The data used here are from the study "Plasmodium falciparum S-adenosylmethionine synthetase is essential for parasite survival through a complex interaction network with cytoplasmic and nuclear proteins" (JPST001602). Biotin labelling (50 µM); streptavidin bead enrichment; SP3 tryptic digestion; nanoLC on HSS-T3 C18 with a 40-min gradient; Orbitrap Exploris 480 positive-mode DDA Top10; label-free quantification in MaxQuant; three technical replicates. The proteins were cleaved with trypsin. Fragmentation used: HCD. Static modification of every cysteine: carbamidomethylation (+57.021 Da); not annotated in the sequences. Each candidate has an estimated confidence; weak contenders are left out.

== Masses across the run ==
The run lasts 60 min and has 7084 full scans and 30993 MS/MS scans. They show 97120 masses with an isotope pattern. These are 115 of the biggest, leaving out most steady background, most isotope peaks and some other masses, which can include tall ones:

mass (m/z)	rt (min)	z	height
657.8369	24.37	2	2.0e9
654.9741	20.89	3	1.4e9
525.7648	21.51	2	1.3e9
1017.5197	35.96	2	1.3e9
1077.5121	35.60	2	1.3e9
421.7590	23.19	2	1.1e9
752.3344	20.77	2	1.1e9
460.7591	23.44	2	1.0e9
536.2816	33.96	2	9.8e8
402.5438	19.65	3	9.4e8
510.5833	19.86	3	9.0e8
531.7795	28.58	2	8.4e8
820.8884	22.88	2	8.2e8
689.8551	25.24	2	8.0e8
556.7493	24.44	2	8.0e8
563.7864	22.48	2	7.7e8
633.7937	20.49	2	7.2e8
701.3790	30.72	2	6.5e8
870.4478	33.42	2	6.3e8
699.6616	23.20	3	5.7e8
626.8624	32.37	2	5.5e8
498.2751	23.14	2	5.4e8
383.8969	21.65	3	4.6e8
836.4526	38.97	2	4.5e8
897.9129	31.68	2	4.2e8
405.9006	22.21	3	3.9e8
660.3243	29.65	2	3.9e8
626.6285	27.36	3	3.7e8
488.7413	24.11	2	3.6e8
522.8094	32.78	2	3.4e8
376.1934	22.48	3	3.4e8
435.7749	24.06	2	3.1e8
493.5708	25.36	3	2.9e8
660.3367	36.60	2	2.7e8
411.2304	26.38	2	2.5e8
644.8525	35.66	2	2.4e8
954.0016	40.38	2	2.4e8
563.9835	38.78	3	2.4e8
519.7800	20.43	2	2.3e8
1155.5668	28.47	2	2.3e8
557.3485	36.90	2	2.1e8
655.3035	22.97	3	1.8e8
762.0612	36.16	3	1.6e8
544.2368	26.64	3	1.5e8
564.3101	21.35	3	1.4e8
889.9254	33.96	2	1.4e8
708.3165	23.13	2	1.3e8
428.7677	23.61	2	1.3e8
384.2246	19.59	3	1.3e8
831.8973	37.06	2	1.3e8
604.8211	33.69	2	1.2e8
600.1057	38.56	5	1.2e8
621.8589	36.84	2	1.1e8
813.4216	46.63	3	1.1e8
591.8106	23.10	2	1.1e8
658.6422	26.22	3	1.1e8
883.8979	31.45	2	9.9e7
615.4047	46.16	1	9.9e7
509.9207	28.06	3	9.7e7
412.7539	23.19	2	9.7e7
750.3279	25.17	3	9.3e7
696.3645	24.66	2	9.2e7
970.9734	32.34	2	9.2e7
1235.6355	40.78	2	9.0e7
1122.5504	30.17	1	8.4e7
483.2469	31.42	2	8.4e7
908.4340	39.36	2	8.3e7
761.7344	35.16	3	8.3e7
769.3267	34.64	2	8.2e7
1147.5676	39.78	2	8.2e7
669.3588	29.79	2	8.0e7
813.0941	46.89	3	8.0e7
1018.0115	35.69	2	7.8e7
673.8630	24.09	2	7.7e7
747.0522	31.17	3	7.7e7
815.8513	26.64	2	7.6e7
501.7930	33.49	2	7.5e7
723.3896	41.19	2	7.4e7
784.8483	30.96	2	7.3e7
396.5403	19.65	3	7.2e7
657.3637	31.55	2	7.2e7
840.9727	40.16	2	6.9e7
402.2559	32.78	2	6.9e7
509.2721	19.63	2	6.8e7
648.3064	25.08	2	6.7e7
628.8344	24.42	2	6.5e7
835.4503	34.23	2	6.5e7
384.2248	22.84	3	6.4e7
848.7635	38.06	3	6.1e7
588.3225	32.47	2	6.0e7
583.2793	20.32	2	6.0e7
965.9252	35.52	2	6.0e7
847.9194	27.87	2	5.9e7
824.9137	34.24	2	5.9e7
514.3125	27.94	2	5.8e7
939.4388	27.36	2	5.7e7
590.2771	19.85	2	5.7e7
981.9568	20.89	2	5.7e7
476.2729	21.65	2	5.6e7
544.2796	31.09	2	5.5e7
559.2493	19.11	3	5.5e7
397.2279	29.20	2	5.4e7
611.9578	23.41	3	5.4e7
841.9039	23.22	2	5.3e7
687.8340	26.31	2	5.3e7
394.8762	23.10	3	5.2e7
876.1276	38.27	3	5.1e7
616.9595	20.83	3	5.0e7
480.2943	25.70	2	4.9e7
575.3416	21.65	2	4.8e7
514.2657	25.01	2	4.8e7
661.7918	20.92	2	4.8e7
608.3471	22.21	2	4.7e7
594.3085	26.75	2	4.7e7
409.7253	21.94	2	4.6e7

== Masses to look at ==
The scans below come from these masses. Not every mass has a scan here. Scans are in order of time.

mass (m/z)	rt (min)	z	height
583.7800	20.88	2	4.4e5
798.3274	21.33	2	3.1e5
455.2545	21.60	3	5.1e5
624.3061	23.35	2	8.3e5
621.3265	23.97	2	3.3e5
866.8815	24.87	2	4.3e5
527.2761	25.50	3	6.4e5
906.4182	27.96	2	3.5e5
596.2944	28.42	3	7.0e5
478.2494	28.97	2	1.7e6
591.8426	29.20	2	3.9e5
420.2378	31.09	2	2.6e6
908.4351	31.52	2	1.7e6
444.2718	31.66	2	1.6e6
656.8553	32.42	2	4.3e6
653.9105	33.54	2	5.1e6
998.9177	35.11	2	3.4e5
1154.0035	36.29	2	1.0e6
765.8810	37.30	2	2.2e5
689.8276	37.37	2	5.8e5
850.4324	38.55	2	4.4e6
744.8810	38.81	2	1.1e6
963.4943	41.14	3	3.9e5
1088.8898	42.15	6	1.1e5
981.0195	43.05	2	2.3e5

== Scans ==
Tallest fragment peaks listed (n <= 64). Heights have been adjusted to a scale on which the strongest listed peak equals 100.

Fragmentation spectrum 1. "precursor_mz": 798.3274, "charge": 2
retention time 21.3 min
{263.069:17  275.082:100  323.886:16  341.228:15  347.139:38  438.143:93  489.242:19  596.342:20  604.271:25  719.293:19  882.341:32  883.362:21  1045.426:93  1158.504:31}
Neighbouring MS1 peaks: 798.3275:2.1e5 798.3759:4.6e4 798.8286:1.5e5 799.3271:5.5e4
Annotation:
489.24	y4+
604.27	y5+
719.29	y6+
882.34	y7+
1045.43	y8+
1158.50	y9+
275.08	b2+
438.14	b3+
Proposed sequence: NCYIYYDDNNNK
Estimated confidence: 0.99

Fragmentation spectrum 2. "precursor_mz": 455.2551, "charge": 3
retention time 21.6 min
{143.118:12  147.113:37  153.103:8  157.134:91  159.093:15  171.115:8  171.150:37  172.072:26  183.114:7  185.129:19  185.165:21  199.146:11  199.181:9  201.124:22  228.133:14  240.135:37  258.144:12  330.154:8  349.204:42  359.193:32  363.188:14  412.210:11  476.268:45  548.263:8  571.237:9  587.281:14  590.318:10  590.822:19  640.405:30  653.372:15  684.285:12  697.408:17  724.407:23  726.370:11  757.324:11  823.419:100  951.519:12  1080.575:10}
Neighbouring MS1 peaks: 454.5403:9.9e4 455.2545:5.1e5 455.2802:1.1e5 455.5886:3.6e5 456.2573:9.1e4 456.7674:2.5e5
Annotation:
147.11	y1+
363.19	y3+
476.27	y4+
726.37	y6+
823.42	y7+
412.21	y7++
951.52	y8+
1080.58	y9+
590.32	y10++
185.13	b2+
258.14	y2-H2O+
157.13	a2+
183.11	internal SL-H2O
201.12	internal SL
Proposed sequence: ALVEKPYSLSEK
Estimated confidence: 0.99

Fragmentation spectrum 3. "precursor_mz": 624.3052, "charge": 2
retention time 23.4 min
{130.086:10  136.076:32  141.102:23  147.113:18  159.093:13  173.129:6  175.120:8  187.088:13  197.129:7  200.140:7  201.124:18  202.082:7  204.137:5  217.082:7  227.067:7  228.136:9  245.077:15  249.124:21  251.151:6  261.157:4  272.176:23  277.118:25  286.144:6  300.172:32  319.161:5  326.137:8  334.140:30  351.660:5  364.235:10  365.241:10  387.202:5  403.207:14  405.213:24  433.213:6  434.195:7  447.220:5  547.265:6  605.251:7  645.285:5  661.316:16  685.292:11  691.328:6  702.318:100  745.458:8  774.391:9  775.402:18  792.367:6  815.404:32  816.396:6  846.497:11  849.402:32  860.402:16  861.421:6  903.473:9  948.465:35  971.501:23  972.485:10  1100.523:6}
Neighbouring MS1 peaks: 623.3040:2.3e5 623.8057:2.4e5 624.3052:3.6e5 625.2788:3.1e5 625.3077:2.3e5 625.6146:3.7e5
Annotation:
175.12	y1+
403.21	y3+
702.32	y6+
351.66	y6++
815.40	y7+
971.50	y9+
1100.52	y10+
277.12	b2+
334.14	b3+
433.21	b4+
685.29	y6-NH3+
249.12	a2+
405.21	a4+
Proposed sequence: FEGVIPSDNNR
Estimated confidence: 0.99

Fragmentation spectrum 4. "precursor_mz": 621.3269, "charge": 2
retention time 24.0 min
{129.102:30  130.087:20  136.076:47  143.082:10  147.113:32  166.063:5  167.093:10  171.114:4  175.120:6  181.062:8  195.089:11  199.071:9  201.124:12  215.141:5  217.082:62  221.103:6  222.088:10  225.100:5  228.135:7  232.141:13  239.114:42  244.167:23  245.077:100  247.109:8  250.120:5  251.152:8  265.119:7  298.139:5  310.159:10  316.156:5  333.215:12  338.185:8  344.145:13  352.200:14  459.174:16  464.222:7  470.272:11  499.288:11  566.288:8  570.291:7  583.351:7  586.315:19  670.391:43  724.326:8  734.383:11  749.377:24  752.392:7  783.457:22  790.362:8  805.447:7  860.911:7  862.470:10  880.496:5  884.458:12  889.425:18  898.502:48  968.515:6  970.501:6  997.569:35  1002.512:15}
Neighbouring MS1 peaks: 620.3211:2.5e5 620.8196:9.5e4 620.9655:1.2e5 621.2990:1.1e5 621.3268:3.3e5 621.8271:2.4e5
Annotation:
147.11	y1+
333.22	y3+
470.27	y4+
583.35	y5+
670.39	y6+
898.50	y8+
997.57	y9+
499.29	y9++
245.08	b2+
344.15	b3+
459.17	b4+
129.10	y1-H2O+
130.09	y1-NH3+
880.50	y8-H2O+
217.08	a2+
201.12	internal IS
225.10	internal HS
251.15	internal LH
338.19	internal SLH
Proposed sequence: DEVDISLHSVK
Estimated confidence: 0.99

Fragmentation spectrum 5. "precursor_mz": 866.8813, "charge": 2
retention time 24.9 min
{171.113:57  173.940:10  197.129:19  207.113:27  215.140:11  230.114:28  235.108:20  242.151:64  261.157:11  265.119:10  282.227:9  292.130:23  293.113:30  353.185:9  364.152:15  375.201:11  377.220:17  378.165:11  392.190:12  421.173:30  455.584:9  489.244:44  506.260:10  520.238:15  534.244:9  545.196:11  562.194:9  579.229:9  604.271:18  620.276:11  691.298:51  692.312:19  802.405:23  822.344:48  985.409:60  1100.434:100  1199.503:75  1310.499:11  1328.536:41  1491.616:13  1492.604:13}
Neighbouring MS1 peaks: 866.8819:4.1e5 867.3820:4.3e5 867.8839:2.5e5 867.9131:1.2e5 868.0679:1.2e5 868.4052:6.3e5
Annotation:
261.16	y2+
375.20	y3+
489.24	y4+
604.27	y5+
691.30	y6+
822.34	y7+
985.41	y8+
1100.43	y9+
1199.50	y10+
1328.54	y11+
1491.62	y12+
171.11	b2+
242.15	b3+
207.11	internal AY-CO
235.11	internal AY
265.12	internal YE-CO
292.13	internal GAY
293.11	internal YE
364.15	internal AYE
378.17	internal VDY
421.17	internal GAYE
Proposed sequence: IGAYEVDYMSDNNNK
Estimated confidence: 0.99

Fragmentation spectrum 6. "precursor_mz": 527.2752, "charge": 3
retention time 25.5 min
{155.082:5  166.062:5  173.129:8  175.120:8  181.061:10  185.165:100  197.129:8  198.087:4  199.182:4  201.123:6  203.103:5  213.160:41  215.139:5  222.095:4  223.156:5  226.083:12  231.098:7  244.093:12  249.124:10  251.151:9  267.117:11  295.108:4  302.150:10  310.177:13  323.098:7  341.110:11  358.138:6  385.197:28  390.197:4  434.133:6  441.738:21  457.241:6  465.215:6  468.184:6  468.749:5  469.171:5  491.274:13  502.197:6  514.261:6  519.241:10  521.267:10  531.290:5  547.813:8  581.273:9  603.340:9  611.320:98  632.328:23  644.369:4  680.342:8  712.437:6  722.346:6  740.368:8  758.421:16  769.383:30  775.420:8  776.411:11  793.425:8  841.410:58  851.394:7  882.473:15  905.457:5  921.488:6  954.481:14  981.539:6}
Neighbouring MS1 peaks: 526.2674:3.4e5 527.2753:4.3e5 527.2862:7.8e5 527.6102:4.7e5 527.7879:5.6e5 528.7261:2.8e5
Annotation:
390.20	y3+
519.24	y4+
632.33	y5+
769.38	y6+
385.20	y6++
882.47	y7+
441.74	y7++
981.54	y8+
491.27	y8++
547.81	y9++
358.14	b3+
531.29	b9++
603.34	y10-NH3++
226.08	b2-NH3+
341.11	b3-NH3+
468.18	b4-H2O+
469.17	b4-NH3+
581.27	b5-H2O+
680.34	b6-H2O+
793.43	b7-H2O+
521.27	precursor-H2O+++
Proposed sequence: QNDQLVIHLENEK
Estimated confidence: 0.99

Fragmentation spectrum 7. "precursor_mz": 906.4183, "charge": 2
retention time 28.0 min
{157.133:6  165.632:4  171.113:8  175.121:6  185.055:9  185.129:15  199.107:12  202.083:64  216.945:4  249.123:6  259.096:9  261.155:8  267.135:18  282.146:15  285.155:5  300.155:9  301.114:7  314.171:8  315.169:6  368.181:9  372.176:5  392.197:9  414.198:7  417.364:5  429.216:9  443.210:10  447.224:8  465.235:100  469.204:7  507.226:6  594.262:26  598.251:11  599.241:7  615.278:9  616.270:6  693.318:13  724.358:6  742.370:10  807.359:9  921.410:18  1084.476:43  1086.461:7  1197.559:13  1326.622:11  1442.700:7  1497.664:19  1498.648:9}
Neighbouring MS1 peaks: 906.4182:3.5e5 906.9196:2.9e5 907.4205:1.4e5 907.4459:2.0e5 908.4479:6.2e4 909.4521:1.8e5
Annotation:
261.16	y2+
392.20	y3+
507.23	y4+
594.26	y5+
693.32	y6+
807.36	y7+
921.41	y8+
1084.48	y9+
1197.56	y10+
1326.62	y11+
1497.66	y13+
202.08	b2+
315.17	b3+
615.28	b6+
185.06	b2-NH3+
469.20	b5-NH3+
598.25	b6-NH3+
171.11	internal IG
285.16	internal NIG
301.11	internal GNE
414.20	internal IGNE
Proposed sequence: SNIGNEIYNNVSDMNK
Estimated confidence: 0.99

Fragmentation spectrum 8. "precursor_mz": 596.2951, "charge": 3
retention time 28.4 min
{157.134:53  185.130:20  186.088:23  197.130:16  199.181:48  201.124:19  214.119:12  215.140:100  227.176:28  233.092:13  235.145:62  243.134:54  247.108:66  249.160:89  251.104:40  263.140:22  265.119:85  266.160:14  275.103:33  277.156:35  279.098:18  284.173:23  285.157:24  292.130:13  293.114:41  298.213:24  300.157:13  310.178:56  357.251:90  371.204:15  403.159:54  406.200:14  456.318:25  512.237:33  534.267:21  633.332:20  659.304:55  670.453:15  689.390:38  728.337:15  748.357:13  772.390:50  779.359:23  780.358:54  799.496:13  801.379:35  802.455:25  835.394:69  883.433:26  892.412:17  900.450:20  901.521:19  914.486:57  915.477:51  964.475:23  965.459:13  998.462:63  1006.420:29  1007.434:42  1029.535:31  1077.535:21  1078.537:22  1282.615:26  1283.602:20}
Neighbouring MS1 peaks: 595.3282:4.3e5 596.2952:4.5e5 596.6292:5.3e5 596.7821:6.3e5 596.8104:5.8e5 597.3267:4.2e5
Annotation:
284.17	y2+
371.20	y3+
534.27	y4+
633.33	y5+
748.36	y6+
835.39	y7+
998.46	y8+
1282.62	y11+
243.13	b2+
406.20	b3+
266.16	y2-H2O+
772.39	b7-NH3+
215.14	a2+
285.16	internal VAN
Proposed sequence: LEYVANVYSDVYSHK
Estimated confidence: 0.99
Another precursor seems to contribute: YDDETIVPLK, 2+, precursor 596.81. Ions: b2+ 279.10, y3+ 357.25, y4+ 456.32, y6+ 670.45, y7+ 799.50

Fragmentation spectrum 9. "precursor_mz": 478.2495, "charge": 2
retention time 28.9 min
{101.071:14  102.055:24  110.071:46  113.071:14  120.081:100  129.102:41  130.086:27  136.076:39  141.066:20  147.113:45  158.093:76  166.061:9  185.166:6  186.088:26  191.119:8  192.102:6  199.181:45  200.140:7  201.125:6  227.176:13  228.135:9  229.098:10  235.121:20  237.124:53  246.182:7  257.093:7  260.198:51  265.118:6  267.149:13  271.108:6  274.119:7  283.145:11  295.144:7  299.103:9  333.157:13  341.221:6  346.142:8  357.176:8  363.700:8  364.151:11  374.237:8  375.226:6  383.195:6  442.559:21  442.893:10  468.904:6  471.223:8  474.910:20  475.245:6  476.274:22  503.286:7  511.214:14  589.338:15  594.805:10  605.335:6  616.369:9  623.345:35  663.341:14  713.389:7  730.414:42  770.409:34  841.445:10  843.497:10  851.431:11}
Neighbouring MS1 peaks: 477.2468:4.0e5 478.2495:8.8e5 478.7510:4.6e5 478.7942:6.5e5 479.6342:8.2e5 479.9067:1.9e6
Annotation:
147.11	y1+
260.20	y2+
375.23	y3+
476.27	y4+
623.35	y5+
770.41	y6+
841.45	y7+
186.09	b2+
333.16	b3+
129.10	y1-H2O+
130.09	y1-NH3+
605.34	y5-H2O+
158.09	a2+
346.14	internal FTD-H2O
364.15	internal FTD
120.08	imm(F)
Proposed sequence: NAFFTDIK
Estimated confidence: 0.99

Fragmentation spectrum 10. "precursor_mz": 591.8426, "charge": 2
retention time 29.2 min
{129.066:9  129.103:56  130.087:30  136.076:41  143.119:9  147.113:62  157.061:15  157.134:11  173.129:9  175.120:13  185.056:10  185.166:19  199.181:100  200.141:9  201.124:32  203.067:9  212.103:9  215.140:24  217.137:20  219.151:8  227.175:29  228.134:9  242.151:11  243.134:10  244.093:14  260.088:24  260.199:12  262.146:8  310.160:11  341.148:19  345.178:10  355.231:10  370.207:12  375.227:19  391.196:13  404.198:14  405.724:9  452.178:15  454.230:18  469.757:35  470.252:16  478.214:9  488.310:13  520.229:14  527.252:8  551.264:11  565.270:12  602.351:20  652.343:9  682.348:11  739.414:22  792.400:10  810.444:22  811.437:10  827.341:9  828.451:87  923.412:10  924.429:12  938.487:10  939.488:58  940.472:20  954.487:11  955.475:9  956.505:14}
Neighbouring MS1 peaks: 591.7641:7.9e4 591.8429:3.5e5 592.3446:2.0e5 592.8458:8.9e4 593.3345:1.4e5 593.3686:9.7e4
Annotation:
147.11	y1+
375.23	y3+
488.31	y4+
828.45	y7+
956.51	y8+
227.18	b2+
355.23	b3+
129.10	y1-H2O+
130.09	y1-NH3+
810.44	y7-H2O+
405.72	y7-H2O++
938.49	y8-H2O+
939.49	y8-NH3+
469.76	y8-H2O++
470.25	y8-NH3++
199.18	a2+
212.10	internal PN
215.14	internal EI-CO
242.15	internal IQ
243.13	internal EI
244.09	internal NE
341.15	internal PNE
454.23	internal PNEI
Proposed sequence: LIQPNEILDK
Estimated confidence: 0.98

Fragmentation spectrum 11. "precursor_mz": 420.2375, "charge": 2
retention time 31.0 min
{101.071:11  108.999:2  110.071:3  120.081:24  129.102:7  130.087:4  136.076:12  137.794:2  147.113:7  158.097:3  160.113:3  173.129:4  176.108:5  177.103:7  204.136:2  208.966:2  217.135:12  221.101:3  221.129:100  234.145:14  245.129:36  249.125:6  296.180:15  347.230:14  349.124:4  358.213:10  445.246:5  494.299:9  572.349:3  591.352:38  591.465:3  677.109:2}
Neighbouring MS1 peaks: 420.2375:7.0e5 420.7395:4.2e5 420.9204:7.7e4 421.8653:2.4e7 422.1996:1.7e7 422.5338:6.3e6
Annotation:
147.11	y1+
234.15	y2+
347.23	y3+
494.30	y4+
591.35	y5+
296.18	y5++
249.13	b2+
129.10	y1-H2O+
130.09	y1-NH3+
221.13	a2+
217.14	internal FP-CO
245.13	internal FP
358.21	internal PFI
445.25	internal PFIS
120.08	imm(F)
Proposed sequence: TFPFISK
Estimated confidence: 0.98

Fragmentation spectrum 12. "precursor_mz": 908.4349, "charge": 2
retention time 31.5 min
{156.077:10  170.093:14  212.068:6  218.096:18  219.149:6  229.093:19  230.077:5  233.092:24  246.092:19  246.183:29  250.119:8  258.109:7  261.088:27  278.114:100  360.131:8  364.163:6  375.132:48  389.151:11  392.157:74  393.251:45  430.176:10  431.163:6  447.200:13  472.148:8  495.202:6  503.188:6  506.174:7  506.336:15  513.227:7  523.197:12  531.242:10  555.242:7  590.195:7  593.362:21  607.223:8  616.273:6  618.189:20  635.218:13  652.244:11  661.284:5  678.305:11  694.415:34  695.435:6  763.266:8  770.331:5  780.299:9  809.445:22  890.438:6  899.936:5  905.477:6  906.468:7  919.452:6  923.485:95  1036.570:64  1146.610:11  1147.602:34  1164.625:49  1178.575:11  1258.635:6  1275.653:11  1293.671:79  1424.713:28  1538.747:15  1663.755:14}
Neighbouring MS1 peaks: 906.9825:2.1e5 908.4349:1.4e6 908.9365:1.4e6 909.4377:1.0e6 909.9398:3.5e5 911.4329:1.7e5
Annotation:
246.18	y2+
393.25	y3+
506.34	y4+
593.36	y5+
694.42	y6+
809.45	y7+
923.49	y8+
1036.57	y9+
1164.63	y10+
1293.67	y11+
1424.71	y12+
1538.75	y13+
278.11	b2+
392.16	b3+
523.20	b4+
652.24	b5+
780.30	b6+
905.48	y8-H2O+
1146.61	y10-H2O+
1147.60	y10-NH3+
1275.65	y11-H2O+
261.09	b2-NH3+
375.13	b3-NH3+
506.17	b4-NH3+
635.22	b5-NH3+
250.12	a2+
364.16	a3+
495.20	a4+
218.10	internal NM-CO
229.09	internal NN
230.08	internal ND
246.09	internal NM
258.11	internal EQ
389.15	internal MEQ
Proposed sequence: YNNMEQINDTSLFVK
Estimated confidence: 0.99

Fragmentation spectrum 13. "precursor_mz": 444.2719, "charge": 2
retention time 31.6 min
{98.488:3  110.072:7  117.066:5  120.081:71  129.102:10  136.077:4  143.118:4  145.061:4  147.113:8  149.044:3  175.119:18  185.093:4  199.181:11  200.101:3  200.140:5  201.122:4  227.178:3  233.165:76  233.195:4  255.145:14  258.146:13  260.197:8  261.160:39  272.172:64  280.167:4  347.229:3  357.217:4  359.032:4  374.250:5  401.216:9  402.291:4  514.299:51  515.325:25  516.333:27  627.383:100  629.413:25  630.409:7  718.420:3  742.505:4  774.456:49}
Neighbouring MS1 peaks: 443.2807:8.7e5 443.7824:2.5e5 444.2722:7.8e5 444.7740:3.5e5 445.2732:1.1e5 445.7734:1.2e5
Annotation:
175.12	y1+
272.17	y2+
401.22	y3+
514.30	y4+
627.38	y5+
774.46	y6+
261.16	b2+
255.15	y2-NH3+
233.17	a2+
120.08	imm(F)
Proposed sequence: IFILEPR
Estimated confidence: 0.99

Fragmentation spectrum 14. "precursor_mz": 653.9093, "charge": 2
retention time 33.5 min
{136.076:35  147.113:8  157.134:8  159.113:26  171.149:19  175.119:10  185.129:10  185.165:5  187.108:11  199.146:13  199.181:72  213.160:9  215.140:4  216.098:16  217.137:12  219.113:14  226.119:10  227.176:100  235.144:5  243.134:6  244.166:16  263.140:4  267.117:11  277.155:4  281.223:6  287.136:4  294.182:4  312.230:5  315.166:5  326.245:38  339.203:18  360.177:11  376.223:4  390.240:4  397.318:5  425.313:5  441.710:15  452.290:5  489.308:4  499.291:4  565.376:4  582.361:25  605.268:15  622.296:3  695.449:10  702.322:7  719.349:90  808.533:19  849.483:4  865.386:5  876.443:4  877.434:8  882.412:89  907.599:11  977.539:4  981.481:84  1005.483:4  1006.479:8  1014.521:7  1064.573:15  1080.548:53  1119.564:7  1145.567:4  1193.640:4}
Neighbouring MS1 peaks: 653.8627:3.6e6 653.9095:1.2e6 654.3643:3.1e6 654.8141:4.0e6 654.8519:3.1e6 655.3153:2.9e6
Annotation:
147.11	y1+
244.17	y2+
582.36	y5+
695.45	y6+
808.53	y7+
907.60	y8+
185.13	b2+
499.29	b5+
157.13	a2+
Proposed sequence: LASQVILPQIPK
Estimated confidence: 0.75

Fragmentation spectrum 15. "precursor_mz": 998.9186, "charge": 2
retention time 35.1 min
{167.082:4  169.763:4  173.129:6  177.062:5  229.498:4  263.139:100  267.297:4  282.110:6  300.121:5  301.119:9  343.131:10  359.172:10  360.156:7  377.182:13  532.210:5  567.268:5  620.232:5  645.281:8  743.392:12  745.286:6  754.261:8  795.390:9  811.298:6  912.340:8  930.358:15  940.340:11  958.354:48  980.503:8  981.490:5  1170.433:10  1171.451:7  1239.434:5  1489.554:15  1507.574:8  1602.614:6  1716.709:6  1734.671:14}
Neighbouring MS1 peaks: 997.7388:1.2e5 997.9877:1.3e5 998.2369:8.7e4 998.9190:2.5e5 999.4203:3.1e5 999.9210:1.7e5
Annotation:
263.14	y2+
377.18	y3+
754.26	b6+
811.30	b7+
958.35	b8+
1170.43	b10+
1507.57	b13+
1734.67	b15+
359.17	y3-H2O+
360.16	y3-NH3+
940.34	b8-H2O+
620.23	b11-H2O++
1489.55	b13-H2O+
745.29	b13-H2O++
1602.61	b14-H2O+
930.36	a8+
282.11	internal PDS-H2O
300.12	internal PDS
Proposed sequence: ENEHDEGFPDSYSINPF
Estimated confidence: 0.90

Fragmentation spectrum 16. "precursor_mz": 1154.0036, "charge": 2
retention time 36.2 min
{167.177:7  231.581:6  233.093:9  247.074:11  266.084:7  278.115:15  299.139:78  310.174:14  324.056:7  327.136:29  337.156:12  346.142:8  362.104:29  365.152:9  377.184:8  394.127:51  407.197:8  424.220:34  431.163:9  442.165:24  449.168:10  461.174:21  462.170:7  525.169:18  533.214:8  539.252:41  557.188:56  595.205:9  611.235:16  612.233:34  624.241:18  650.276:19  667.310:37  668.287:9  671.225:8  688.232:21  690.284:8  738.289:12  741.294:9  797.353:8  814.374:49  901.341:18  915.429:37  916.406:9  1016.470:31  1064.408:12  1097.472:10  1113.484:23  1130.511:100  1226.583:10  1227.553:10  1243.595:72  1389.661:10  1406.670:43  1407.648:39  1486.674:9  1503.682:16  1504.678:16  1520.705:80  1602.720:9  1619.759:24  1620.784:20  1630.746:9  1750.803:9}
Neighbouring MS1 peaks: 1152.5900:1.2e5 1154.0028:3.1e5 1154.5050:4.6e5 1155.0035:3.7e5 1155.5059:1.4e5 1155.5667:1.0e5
Annotation:
310.17	y2+
424.22	y3+
539.25	y4+
667.31	y5+
814.37	y6+
915.43	y7+
1016.47	y8+
1130.51	y9+
1243.60	y10+
1406.67	y11+
1520.71	y12+
1619.76	y13+
1750.80	y14+
327.14	b2+
442.17	b3+
557.19	b4+
688.23	b5+
901.34	b7+
1064.41	b8+
407.20	y3-NH3+
650.28	y5-NH3+
797.35	y6-NH3+
1113.48	y9-NH3+
1226.58	y10-NH3+
1503.68	y12-NH3+
1602.72	y13-NH3+
299.14	a2+
247.07	internal DM
278.12	internal NY
346.14	internal DMV
362.10	internal DDM
377.18	internal VNY
394.13	internal YDD
461.17	internal DDMV
525.17	internal YDDM
1504.68	y12-NH3+ iso1
Proposed sequence: YYDDMVNYINTTFQDNYK
Estimated confidence: 0.99

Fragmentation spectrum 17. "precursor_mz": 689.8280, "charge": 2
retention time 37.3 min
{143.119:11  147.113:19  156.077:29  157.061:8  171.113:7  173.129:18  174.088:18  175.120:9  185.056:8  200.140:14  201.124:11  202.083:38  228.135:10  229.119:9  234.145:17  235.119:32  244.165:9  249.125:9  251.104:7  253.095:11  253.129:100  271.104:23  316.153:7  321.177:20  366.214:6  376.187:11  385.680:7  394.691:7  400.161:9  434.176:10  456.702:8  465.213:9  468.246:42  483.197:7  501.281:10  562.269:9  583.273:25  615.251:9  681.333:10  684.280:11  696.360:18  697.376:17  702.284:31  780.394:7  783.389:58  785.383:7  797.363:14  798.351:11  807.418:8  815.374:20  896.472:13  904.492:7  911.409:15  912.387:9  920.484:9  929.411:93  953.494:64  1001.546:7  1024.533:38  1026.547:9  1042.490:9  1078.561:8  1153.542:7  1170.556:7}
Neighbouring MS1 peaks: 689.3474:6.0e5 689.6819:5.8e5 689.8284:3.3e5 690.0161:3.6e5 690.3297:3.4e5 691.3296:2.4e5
Annotation:
156.08	y1+
253.13	y2+
366.21	y3+
681.33	y5+
202.08	b2+
235.12	y2-H2O+
185.06	b2-NH3+
271.10	b3-H2O+
174.09	a2+
376.19	internal FVE
562.27	internal FVEW
Proposed sequence: NSSYFVEWIPH
Estimated confidence: 0.99

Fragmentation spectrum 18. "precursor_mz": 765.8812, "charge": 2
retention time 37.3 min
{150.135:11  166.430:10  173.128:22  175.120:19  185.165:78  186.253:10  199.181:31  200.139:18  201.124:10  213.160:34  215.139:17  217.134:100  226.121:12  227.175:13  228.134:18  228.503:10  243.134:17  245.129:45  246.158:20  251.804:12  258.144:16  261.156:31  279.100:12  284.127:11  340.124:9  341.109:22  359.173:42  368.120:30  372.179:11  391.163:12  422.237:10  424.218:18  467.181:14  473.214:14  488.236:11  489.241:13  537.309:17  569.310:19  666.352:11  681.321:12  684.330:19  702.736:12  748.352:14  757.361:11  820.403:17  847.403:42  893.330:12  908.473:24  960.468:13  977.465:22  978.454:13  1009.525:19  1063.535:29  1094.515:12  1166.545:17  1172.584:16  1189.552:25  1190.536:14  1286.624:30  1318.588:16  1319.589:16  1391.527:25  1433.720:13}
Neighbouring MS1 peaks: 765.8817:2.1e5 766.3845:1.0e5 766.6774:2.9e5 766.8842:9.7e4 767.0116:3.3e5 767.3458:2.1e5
Annotation:
261.16	y2+
424.22	y3+
537.31	y4+
666.35	y5+
908.47	y7+
1009.53	y8+
1172.58	y9+
1286.62	y10+
1433.72	y11+
245.13	b2+
359.17	b3+
847.40	b7-H2O+
217.13	a2+
757.36	precursor-NH3++
372.18	internal LEE
Proposed sequence: PFNYTLEELYNK
Estimated confidence: 0.99

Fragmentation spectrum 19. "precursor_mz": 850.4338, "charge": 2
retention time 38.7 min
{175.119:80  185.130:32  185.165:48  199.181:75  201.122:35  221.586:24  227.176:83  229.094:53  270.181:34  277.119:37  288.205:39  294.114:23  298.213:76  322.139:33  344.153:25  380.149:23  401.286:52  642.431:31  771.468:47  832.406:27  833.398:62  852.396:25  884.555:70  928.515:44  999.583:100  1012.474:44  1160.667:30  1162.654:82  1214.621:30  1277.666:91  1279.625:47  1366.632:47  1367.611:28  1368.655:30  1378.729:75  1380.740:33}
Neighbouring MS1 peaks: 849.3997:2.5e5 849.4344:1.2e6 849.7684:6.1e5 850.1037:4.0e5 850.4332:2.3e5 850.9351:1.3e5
Annotation:
175.12	y1+
288.21	y2+
401.29	y3+
642.43	y5+
771.47	y6+
884.56	y7+
999.58	y8+
1162.65	y9+
1277.67	y10+
1378.73	y11+
322.14	b3+
199.18	internal II-CO
227.18	internal II
Proposed sequence: TGYTDYDLEQIILR
Estimated confidence: 0.99

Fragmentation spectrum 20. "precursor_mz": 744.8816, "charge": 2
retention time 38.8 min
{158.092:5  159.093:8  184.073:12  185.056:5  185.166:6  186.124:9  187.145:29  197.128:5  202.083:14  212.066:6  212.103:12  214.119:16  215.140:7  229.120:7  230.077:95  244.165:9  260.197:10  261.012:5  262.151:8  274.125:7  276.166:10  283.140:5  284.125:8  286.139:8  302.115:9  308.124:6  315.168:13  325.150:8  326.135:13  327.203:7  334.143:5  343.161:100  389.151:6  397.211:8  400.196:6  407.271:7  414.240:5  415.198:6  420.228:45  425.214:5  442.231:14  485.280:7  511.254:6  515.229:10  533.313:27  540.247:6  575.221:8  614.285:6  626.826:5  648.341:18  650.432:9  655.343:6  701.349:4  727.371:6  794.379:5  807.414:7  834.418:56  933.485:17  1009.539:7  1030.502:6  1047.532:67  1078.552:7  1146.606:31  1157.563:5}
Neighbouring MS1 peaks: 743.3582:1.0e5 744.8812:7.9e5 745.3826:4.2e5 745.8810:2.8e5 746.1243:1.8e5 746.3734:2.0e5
Annotation:
260.20	y2+
420.23	y3+
533.31	y4+
648.34	y5+
834.42	y6+
933.49	y7+
1047.53	y8+
1146.61	y9+
230.08	b2+
343.16	b3+
442.23	b4+
655.34	b6+
1030.50	y8-NH3+
212.07	b2-H2O+
325.15	b3-H2O+
326.14	b3-NH3+
202.08	a2+
315.17	a3+
186.12	internal VN-CO
214.12	internal VN
229.12	internal DL
274.13	internal IC
302.12	internal WD
327.20	internal LVN
389.15	internal DIC
400.20	internal NVW
415.20	internal WDI
515.23	internal NVWD
159.09	imm(W)
Proposed sequence: NDLVNVWDICLK
Estimated confidence: 0.99

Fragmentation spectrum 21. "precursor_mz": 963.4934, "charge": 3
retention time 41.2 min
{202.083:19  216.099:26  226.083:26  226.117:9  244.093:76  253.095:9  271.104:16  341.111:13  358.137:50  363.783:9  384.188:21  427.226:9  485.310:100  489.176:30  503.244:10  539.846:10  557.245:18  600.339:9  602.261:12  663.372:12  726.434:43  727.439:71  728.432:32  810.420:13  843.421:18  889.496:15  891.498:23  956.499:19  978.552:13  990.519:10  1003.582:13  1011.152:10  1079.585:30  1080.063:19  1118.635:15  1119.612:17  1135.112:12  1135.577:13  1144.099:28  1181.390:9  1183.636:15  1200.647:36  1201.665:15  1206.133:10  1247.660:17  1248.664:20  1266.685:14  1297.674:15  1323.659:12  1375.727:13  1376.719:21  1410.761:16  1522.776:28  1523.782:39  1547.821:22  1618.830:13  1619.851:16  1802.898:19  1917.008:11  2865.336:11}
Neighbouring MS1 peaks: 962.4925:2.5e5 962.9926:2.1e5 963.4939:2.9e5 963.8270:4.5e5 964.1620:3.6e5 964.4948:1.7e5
Annotation:
485.31	y4+
600.34	y5+
843.42	y7+
956.50	y8+
1183.64	y10+
1297.67	y11+
1410.76	y12+
1547.82	y13+
1079.59	y19++
1144.10	y20++
1200.65	y21++
244.09	b2+
358.14	b3+
489.18	b4+
602.26	b5+
1135.11	y20-H2O++
226.08	b2-H2O+
341.11	b3-NH3+
216.10	a2+
226.12	internal PQ
Proposed sequence: NENMLENAQLIAHLNNIIENDPQLK
Estimated confidence: 0.99

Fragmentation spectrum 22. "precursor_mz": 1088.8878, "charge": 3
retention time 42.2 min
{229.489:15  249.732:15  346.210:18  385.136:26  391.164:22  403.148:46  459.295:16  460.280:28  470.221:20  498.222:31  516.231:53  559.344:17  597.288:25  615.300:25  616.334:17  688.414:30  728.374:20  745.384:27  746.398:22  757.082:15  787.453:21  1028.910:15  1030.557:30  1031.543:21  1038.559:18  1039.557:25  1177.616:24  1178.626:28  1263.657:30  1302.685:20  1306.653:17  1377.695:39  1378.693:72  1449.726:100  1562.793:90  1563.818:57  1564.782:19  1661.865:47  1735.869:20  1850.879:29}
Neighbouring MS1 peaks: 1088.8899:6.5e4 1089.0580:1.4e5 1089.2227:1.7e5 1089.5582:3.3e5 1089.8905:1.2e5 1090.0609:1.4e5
Annotation:
346.21	y3+
459.30	y4+
787.45	y7+
1030.56	y9+
1177.62	y10+
1306.65	y11+
1377.70	y12+
616.33	b5+
745.38	b6+
1038.56	b9+
1302.69	b11+
728.37	b6-NH3+
1178.63	y10+ iso1
Proposed sequence: NKPLYEPPVYTLN(deam)DIEAEFNEVTQLAQK
Estimated confidence: 0.35
Alternative assignments: NKPLYEPPVYTLNDIEAEFNEVTQLAQK via the M+1 peak, 0.25; NKPLYEPPVYTLNDIEAEFN(deam)EVTQLAQK, 0.25

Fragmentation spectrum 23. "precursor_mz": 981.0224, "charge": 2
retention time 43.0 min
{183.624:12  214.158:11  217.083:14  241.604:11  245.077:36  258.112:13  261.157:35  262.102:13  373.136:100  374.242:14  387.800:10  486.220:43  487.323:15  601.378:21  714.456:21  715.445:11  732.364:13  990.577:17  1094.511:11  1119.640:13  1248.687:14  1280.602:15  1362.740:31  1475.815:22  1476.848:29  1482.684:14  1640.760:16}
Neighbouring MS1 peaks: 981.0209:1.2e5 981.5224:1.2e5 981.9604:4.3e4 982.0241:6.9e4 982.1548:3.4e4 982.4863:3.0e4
Annotation:
261.16	y2+
374.24	y3+
487.32	y4+
714.46	y6+
1119.64	y9+
1248.69	y10+
1362.74	y11+
1475.82	y12+
245.08	b2+
373.14	b3+
486.22	b4+
217.08	a2+
258.11	internal EQ
Proposed sequence: DEQILNEEYLLNLINK
Estimated confidence: 0.99

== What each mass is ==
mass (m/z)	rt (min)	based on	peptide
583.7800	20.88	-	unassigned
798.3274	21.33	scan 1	NCYIYYDDNNNK
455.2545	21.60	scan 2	ALVEKPYSLSEK
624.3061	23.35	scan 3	FEGVIPSDNNR
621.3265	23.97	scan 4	DEVDISLHSVK
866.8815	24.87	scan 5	IGAYEVDYMSDNNNK
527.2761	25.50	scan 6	QNDQLVIHLENEK
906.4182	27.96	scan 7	SNIGNEIYNNVSDMNK
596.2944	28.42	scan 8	LEYVANVYSDVYSHK
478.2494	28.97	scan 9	NAFFTDIK
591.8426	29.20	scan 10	LIQPNEILDK
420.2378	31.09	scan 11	TFPFISK
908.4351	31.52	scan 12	YNNMEQINDTSLFVK
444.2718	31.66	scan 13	IFILEPR
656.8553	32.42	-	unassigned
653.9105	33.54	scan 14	LASQVILPQIPK (uncertain)
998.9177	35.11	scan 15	ENEHDEGFPDSYSINPF
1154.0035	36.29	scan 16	YYDDMVNYINTTFQDNYK
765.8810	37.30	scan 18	PFNYTLEELYNK
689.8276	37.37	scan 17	NSSYFVEWIPH
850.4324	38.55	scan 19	TGYTDYDLEQIILR
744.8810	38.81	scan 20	NDLVNVWDICLK
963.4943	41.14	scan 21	NENMLENAQLIAHLNNIIENDPQLK
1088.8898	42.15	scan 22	NKPLYEPPVYTLN(deam)DIEAEFNEVTQLAQK (only a guess)
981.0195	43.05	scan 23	DEQILNEEYLLNLINK